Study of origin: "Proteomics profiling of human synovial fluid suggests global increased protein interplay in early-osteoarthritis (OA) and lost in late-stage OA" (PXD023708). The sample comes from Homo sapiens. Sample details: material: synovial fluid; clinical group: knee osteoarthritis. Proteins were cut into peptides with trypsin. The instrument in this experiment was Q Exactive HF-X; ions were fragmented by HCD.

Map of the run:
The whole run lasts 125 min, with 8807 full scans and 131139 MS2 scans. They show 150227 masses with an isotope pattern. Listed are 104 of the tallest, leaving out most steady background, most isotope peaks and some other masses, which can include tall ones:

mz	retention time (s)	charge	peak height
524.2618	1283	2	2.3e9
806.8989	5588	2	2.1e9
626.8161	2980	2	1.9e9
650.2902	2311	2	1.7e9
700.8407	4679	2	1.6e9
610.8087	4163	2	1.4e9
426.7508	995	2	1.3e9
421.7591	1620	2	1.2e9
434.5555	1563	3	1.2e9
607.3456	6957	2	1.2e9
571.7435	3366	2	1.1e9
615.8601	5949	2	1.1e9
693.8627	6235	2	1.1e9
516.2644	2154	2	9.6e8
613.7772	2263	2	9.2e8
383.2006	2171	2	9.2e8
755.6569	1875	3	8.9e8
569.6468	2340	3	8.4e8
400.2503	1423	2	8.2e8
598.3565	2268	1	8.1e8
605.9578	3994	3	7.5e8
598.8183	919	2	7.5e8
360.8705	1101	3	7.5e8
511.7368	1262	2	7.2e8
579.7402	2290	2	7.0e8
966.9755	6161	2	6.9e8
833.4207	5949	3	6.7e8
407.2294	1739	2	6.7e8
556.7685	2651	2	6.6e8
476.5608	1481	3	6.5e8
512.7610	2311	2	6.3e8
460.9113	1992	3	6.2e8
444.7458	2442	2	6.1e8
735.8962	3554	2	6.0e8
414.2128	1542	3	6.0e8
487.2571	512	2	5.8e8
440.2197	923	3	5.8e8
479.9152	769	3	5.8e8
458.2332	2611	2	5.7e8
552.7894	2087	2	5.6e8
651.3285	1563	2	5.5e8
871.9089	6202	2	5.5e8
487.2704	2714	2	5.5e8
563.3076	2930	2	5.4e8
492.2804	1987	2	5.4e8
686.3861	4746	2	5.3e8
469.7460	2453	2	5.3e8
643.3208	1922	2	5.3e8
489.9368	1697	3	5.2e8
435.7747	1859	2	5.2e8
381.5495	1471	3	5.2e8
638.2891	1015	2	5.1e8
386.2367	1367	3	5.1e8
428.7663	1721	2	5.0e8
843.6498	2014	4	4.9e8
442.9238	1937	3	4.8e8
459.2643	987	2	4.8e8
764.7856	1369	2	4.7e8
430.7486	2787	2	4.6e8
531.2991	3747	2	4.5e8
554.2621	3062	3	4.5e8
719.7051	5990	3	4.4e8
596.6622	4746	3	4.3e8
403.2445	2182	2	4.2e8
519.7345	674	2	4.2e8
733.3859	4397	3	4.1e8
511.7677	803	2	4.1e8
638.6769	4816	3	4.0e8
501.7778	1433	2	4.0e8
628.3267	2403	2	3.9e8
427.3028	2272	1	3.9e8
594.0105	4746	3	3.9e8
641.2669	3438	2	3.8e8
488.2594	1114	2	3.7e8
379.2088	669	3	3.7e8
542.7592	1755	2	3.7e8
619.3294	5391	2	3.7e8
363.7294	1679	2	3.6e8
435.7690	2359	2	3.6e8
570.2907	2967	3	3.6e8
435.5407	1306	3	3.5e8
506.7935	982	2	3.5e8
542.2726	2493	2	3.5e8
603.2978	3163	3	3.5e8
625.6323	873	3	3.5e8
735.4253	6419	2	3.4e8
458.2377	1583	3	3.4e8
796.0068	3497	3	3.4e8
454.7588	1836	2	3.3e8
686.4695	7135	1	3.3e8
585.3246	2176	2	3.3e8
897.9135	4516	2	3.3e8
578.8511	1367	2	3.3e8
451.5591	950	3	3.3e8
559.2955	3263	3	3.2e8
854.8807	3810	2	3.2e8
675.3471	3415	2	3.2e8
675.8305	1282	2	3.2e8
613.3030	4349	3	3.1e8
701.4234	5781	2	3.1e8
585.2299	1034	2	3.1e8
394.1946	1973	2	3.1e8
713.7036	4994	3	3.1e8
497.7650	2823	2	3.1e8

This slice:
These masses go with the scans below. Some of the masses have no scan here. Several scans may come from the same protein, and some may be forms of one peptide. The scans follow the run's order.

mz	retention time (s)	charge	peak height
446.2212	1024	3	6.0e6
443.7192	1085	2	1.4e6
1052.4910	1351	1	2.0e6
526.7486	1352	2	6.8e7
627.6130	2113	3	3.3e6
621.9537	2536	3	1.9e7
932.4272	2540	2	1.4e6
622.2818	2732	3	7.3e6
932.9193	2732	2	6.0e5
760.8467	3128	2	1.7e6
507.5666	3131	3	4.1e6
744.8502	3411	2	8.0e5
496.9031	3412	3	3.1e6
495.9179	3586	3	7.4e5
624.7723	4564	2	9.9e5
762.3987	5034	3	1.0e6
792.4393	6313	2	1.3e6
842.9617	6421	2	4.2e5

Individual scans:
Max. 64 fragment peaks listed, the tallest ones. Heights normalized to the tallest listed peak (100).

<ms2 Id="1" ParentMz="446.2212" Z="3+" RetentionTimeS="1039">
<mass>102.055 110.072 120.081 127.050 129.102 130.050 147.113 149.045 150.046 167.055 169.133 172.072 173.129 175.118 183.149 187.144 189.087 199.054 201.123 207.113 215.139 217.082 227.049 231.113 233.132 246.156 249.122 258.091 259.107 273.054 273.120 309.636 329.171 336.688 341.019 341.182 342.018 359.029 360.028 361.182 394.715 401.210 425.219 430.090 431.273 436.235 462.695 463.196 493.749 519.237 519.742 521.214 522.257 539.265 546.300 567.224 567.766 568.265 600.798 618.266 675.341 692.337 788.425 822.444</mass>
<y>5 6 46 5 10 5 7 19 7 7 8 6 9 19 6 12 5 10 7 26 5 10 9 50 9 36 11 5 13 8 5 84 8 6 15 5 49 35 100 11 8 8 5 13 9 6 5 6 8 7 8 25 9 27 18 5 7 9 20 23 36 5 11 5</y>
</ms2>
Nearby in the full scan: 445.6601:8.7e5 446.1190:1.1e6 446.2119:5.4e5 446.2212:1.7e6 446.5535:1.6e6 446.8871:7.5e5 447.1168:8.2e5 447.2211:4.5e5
Peaks accounted for:
  102.055 a1
  120.081 imm. F
  175.118 y1
  246.156 y2
  249.122 a2
  259.107 b2-H2O
  273.120 int. GNT
  329.171 y5-H2O^2+
  394.715 y6^2+
  431.273 y3
  436.235 y7-H2O^2+
  493.749 y8-NH3^2+
  522.257 y9-NH3^2+
  546.300 y4
  675.341 y5
  788.425 y6
Suggested sequence: EFGNTLEDK[+57.0215]AR 75%; alternatively something else 25%

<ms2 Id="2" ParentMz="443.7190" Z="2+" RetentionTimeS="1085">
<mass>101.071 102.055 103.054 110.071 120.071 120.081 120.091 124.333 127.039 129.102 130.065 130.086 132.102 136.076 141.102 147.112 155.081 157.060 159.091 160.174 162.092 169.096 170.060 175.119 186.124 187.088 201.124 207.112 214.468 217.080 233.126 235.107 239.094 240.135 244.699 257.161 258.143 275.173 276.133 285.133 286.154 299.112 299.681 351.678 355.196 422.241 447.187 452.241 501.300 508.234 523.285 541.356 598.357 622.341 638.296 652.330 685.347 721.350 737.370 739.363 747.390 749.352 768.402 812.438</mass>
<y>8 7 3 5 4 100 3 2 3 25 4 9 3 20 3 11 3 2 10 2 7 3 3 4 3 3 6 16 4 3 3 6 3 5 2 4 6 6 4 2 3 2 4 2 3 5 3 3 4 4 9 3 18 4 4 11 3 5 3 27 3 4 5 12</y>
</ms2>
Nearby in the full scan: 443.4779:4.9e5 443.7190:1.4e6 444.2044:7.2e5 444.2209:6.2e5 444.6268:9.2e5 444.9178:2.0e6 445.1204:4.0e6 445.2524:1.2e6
Peaks accounted for:
  101.071 imm. Q
  102.055 imm. E
  120.081 imm. F
  129.102 y1-H2O
  130.086 y1-NH3
  147.112 y1
  207.112 a2
  217.080 int. SE
  235.107 b2
  257.161 y2-H2O
  258.143 y2-NH3
  275.173 y2
  276.133 int. FQ
  422.241 y3
  447.187 b4-H2O
  523.285 y4
  652.330 y5
  721.350 y6-H2O
  739.363 y6
Suggested sequence: FSETFQK 99%

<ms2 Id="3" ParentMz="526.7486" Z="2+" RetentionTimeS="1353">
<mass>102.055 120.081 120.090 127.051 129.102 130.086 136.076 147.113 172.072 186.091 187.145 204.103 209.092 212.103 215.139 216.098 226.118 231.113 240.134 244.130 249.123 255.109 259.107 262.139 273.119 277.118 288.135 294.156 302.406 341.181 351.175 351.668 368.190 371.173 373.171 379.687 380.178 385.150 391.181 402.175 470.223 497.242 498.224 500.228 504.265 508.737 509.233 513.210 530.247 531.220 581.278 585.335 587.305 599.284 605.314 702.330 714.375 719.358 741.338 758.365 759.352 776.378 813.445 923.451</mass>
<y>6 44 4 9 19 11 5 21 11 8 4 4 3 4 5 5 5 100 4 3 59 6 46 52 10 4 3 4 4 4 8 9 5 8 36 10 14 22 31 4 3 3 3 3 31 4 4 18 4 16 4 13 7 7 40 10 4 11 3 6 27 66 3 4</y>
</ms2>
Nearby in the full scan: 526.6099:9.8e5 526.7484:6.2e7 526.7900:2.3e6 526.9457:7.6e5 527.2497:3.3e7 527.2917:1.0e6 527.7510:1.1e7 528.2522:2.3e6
Peaks accounted for:
  102.055 a1
  120.081 imm. F
  129.102 y1-H2O
  130.086 y1-NH3
  147.113 y1
  172.072 int. GN
  187.145 int. TL-CO
  215.139 int. TL
  216.098 int. NT
  244.130 y2-H2O
  249.123 a2
  255.109 int. GNT-H2O
  259.107 b2-H2O
  262.139 y2
  273.119 int. GNT
  277.118 b2
  294.156 y5-H2O^2+
  351.175 y6-H2O^2+
  351.668 y6-NH3^2+
  373.171 y3-H2O
  379.687 y7-H2O^2+
  380.178 y7-NH3^2+
  391.181 y3
  504.265 y4
  531.220 b5-H2O
  587.305 y5-H2O
  605.314 y5
  702.330 y6-NH3
  719.358 y6
  758.365 y7-H2O
  759.352 y7-NH3
  776.378 y7
  923.451 y8
Suggested sequence: EFGNTLEDK 99%

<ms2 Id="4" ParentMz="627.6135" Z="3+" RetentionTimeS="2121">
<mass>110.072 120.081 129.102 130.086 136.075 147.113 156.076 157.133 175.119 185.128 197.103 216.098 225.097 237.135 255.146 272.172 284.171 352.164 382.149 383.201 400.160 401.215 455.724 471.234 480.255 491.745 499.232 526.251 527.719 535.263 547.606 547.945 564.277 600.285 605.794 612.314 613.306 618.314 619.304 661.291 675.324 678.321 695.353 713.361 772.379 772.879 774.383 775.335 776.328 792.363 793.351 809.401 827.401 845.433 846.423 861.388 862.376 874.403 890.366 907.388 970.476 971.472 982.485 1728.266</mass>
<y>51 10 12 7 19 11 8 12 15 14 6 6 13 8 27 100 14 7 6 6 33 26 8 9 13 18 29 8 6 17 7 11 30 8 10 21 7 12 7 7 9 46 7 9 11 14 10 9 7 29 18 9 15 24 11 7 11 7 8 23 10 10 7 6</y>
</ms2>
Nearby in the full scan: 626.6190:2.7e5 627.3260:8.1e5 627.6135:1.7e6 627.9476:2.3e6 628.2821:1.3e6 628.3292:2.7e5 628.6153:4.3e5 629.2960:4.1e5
Peaks accounted for:
  110.072 imm. H
  120.081 imm. F
  136.075 imm. Y
  175.119 y1
  216.098 int. TN
  237.135 int. HV
  255.146 y2-NH3
  272.172 y2
  382.149 b3-H2O
  383.201 y3-H2O
  400.160 b3
  401.215 y3
  471.234 a4
  499.232 b4
  527.719 y8^2+
  564.277 y4
  612.314 b5
  661.291 y5-NH3
  678.321 y5
  695.353 b6-H2O
  713.361 b6
  775.335 y6-H2O
  793.351 y6
  809.401 b7-H2O
  827.401 b7
  890.366 y7-NH3
  907.388 y7
Suggested sequence: FDHVITNM[+15.9949]NN[+0.9840]NYEPR 55%; alternatively FDHVITNM[+15.9949]N[+0.9840]NNYEPR 35%
Too few site-determining ions to place the modification firmly.

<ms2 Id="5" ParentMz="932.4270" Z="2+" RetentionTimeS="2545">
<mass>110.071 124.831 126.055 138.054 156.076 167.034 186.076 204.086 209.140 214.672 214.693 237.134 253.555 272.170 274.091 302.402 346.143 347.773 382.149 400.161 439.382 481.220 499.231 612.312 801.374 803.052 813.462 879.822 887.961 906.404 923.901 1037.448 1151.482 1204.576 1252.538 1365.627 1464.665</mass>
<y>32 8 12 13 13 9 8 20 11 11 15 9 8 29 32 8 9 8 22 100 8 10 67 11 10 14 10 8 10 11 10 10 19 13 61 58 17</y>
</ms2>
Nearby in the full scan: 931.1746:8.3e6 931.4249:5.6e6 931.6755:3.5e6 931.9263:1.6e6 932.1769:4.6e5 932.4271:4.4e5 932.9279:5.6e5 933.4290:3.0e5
Peaks accounted for:
  110.071 imm. H
  209.140 int. HV-CO
  237.134 int. HV
  272.170 y2
  382.149 b3-H2O
  400.161 b3
  481.220 b4-H2O
  499.231 b4
  612.312 b5
  801.374 y13^2+
  906.404 y7
  923.901 precursor-NH3^2+
  1037.448 y8
  1151.482 y9
  1252.538 y10
  1365.627 y11
  1464.665 y12
Suggested sequence: FDHVITNMNNNYEPR 99%

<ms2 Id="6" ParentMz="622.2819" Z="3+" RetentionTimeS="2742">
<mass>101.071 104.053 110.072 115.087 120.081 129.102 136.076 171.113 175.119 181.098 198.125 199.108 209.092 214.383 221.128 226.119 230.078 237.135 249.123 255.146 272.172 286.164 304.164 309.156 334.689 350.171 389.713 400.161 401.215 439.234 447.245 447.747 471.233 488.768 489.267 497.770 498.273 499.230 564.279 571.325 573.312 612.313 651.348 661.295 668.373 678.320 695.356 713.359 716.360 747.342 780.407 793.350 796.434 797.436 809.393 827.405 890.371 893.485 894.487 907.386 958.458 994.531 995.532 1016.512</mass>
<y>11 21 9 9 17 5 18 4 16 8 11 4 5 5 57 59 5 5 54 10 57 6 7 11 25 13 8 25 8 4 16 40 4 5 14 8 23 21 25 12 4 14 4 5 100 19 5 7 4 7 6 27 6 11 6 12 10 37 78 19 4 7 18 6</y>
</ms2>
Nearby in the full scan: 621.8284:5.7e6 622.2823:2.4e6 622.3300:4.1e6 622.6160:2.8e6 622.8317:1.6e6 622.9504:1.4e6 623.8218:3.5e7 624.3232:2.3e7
Compared with scan 5, this peptide measures about 0.98 Da heavier. Recurring here: scan 5's b3, b4, b5 and y2. Shifted by that mass: scan 5's y7 to 907.386.
Peaks accounted for:
  104.053 imm. M
  110.072 imm. H
  120.081 imm. F
  136.076 imm. Y
  175.119 y1
  255.146 y2-NH3
  272.172 y2
  400.161 b3
  401.215 y3
  471.233 a4
  499.230 b4
  564.279 y4
  612.313 b5
  661.295 y5-NH3
  678.320 y5
  695.356 b6-H2O
  713.359 b6
  793.350 y6
  809.393 b7-H2O
  827.405 b7
  890.371 y7-NH3
  907.386 y7
Suggested sequence: FDHVITNMNN[+0.9840]NYEPR 98%

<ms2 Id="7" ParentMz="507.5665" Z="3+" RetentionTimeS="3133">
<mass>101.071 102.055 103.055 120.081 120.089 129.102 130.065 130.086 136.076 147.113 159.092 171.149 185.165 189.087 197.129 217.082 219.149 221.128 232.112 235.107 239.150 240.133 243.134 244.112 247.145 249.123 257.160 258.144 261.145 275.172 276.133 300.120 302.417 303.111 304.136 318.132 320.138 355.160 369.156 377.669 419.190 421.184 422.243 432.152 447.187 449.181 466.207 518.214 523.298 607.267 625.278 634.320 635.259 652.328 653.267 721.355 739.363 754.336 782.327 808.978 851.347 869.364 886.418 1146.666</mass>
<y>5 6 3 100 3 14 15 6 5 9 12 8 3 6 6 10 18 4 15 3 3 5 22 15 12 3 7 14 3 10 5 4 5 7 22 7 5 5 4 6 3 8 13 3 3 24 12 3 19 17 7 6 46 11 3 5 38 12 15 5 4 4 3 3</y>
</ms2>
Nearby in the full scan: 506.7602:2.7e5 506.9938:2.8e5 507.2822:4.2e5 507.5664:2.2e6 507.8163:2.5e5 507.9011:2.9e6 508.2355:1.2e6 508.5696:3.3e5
Against scan 2, this peptide measures about 634.25 Da heavier. The peaks in common include that scan's y1, y2, y3, y5 and y6. Moved by the same mass: scan 2's b2 to 869.364 (b6 here).
Peaks accounted for:
  101.071 imm. Q
  102.055 imm. E
  120.081 imm. F
  129.102 y1-H2O
  130.086 y1-NH3
  147.113 y1
  159.092 imm. W
  189.087 int. SE-CO
  217.082 int. SE
  221.128 int. TF-CO
  235.107 int. FS
  249.123 int. TF
  257.160 y2-H2O
  258.144 y2-NH3
  275.172 y2
  276.133 int. FQ
  303.111 b2-NH3
  318.132 b4^2+
  320.138 b2
  421.184 a3
  422.243 y3
  432.152 b3-NH3
  449.181 b3
  607.267 a4
  634.320 y5-H2O
  635.259 b4
  652.328 y5
  721.355 y6-H2O
  739.363 y6
  754.336 a5
  782.327 b5
  851.347 b6-H2O
  869.364 b6
  886.418 y7
Suggested sequence: M[+31.9898]REWFSETFQK 85%; alternatively something else 15%

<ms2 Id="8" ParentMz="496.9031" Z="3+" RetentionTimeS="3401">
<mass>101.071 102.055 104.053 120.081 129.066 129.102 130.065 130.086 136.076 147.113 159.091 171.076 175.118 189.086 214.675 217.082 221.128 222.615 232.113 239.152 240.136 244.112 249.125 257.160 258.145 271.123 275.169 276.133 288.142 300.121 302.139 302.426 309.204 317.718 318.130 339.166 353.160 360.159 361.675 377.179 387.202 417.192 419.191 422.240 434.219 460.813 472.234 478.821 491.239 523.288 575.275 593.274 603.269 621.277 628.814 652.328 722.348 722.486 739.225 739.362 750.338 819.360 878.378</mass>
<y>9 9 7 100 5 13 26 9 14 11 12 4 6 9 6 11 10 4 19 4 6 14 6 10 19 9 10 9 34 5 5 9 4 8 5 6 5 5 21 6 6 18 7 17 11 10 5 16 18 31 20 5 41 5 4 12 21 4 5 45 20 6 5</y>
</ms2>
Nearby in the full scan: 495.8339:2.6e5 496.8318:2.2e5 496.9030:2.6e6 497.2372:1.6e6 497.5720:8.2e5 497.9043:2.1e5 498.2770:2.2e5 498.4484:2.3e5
Compared with scan 7, the neutral mass is about 31.99 Da lighter. Shared peaks include scan 7's y1, y2, y3, y5 and y6. Shifted by that mass, divided by the ion's charge: that scan's b3 to 417.192, b4 to 603.269, b4^2+ to 302.139, b5 to 750.338.
Peaks accounted for:
  101.071 imm. Q
  102.055 imm. E
  104.053 imm. M
  120.081 imm. F
  129.102 y1-H2O
  130.086 y1-NH3
  147.113 y1
  159.091 imm. W
  189.086 int. SE-CO
  217.082 int. SE
  221.128 int. TF-CO
  249.125 int. TF
  257.160 y2-H2O
  258.145 y2-NH3
  271.123 b2-NH3
  275.169 y2
  276.133 int. FQ
  300.121 int. SET-H2O
  302.139 b4^2+
  318.130 int. SET
  361.675 y6-NH3^2+
  377.179 int. TFQ
  417.192 b3
  419.191 b6^2+
  422.240 y3
  472.234 int. REW
  523.288 y4
  575.275 a4
  603.269 b4
  652.328 y5
  722.348 a5
  739.362 y6
  750.338 b5
  819.360 b6-H2O
Suggested sequence: MREWFSETFQK 99%

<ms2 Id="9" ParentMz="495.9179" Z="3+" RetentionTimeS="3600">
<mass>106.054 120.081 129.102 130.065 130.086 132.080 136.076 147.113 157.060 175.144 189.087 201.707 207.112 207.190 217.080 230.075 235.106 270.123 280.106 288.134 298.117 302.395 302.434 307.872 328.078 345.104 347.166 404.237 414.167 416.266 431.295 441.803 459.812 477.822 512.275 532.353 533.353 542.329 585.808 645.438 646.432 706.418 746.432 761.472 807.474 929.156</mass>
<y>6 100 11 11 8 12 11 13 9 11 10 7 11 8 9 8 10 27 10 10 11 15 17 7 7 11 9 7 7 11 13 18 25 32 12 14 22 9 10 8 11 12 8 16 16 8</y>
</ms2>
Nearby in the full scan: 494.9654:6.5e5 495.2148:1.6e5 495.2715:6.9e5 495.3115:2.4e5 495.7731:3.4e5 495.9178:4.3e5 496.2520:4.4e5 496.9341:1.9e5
Peaks accounted for:
  120.081 imm. F
  129.102 y1-H2O
  130.086 y1-NH3
  147.113 y1
  288.134 a2
  298.117 b2-H2O
  404.237 y6^2+
  431.295 y3
  512.275 y8^2+
  542.329 y4-NH3
  585.808 y9^2+
  706.418 y5
  807.474 y6
Suggested sequence: EWFSETFQK[+57.0215]VK 75%; alternatively something else 25%

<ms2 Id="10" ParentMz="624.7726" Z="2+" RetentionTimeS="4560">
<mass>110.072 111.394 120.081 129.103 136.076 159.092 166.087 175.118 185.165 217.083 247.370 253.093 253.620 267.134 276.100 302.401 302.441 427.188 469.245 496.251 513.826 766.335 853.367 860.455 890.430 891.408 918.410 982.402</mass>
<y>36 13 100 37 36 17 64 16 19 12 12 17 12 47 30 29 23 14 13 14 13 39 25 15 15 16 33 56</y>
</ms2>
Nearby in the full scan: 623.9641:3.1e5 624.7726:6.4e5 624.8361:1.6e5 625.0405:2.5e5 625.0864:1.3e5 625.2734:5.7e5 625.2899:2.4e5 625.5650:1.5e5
Peaks accounted for:
  120.081 imm. F
  159.092 imm. W
  166.087 y1
  217.083 int. SE
  267.134 y2
  427.188 b6^2+
  766.335 b5
  853.367 b6
  918.410 b7-CH4SO
  982.402 b7
Suggested sequence: M[+15.9949]REWFSETF 70%; alternatively MREW[+15.9949]FSETF 25%
Too few site-determining ions to place the modification firmly.

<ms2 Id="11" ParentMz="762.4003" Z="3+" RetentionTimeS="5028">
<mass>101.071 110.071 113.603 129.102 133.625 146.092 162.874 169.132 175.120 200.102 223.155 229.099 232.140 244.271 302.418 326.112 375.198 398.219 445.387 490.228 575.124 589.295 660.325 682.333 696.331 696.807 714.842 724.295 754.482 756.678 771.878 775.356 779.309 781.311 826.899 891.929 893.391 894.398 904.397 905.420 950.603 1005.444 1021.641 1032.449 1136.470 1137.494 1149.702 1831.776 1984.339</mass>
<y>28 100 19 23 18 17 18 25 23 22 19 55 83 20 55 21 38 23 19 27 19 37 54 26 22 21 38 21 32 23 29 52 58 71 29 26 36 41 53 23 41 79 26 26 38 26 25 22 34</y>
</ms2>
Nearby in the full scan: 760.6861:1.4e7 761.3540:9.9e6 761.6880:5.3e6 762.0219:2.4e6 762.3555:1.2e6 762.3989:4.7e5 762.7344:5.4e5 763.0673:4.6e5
Peaks accounted for:
  101.071 imm. Q
  169.132 b3-H2O^2+
  175.120 y1
  589.295 y5
  660.325 y6
  754.482 b7
  775.356 y7
  904.397 y8
  950.603 b9
  1005.444 y9
  1021.641 b10
  1136.470 y10
  1149.702 b11
Suggested sequence: KILLQGTPVAQMTEDAIDGER 98%

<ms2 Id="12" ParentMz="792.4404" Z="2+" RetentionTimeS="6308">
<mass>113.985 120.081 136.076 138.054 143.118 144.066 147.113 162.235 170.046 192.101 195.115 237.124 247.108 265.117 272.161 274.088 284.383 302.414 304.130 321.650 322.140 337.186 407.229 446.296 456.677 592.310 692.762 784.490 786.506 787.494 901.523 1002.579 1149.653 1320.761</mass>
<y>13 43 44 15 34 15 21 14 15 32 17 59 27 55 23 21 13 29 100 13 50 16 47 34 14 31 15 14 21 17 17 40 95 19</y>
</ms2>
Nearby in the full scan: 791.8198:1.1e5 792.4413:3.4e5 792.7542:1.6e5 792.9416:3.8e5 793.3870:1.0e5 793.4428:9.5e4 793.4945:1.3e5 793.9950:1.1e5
Peaks accounted for:
  120.081 imm. F
  136.076 imm. Y
  147.113 y1
  237.124 a2
  247.108 b2-H2O
  265.117 b2
  272.161 int. TGI
  304.130 b3-H2O
  322.140 b3
  446.296 y4
  786.506 y7
  1002.579 y9
  1149.653 y10
Suggested sequence: YTGIFTDQVLSVLK 99%

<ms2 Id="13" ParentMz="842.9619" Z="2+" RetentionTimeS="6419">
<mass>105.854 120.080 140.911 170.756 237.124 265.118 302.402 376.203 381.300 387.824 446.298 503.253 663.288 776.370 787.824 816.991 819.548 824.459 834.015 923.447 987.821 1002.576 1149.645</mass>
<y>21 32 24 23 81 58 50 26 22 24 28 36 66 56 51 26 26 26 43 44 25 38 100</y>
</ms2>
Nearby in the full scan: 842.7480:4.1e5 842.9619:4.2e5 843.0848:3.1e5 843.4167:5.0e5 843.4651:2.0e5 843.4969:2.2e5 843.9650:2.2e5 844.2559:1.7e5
Compared with scan 12, this peptide measures about 101.04 Da heavier. The peaks in common include that scan's y4, y9 and y10.
Peaks accounted for:
  120.080 imm. F
  237.124 a2
  265.118 b2
  446.298 y4
  1002.576 y9
  1149.645 y10
Suggested sequence: TYTGIFTDQVLSVLK 90%

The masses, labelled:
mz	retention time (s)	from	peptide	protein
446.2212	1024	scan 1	EFGNTLEDK[+57.0215]AR (uncertain)	APOC1, if the peptide is right
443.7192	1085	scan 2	FSETFQK	APOC1
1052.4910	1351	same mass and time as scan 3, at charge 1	EFGNTLEDK	APOC1
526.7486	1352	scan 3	EFGNTLEDK	APOC1
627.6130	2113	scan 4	FDHVITNM[+15.9949]NN[+0.9840]NYEPR (site uncertain)	C1QB
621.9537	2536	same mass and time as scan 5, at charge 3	FDHVITNMNNNYEPR	C1QB
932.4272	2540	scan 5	FDHVITNMNNNYEPR	C1QB
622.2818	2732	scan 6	FDHVITNMNN[+0.9840]NYEPR	C1QB
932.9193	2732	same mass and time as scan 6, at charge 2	FDHVITNMNN[+0.9840]NYEPR	C1QB
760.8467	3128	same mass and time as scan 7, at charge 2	M[+31.9898]REWFSETFQK	APOC1
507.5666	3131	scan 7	M[+31.9898]REWFSETFQK	APOC1
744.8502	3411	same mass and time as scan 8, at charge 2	MREWFSETFQK	APOC1
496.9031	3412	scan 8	MREWFSETFQK	APOC1
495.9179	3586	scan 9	EWFSETFQK[+57.0215]VK (uncertain)	APOC1, if the peptide is right
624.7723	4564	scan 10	M[+15.9949]REWFSETF (site uncertain)	APOC1
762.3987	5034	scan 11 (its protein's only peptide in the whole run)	KILLQGTPVAQMTEDAIDGER	C3 of Bos taurus, a contaminant (rests on one peptide)
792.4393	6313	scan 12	YTGIFTDQVLSVLK	APOC2
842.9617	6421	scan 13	TYTGIFTDQVLSVLK	APOC2

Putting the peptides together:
- Scans 2, 3, 7, 8 and 10: 4 peptides of Apolipoprotein C-I (APOC1, P02654). These scans cover residues 39-47 and 64-74 of its 83 residues. Scans 1 and 9 may belong here too.
- Scans 12 and 13: 2 peptides of Apolipoprotein C-II (APOC2, P02655). These scans cover residues 84-98 of its 101 residues.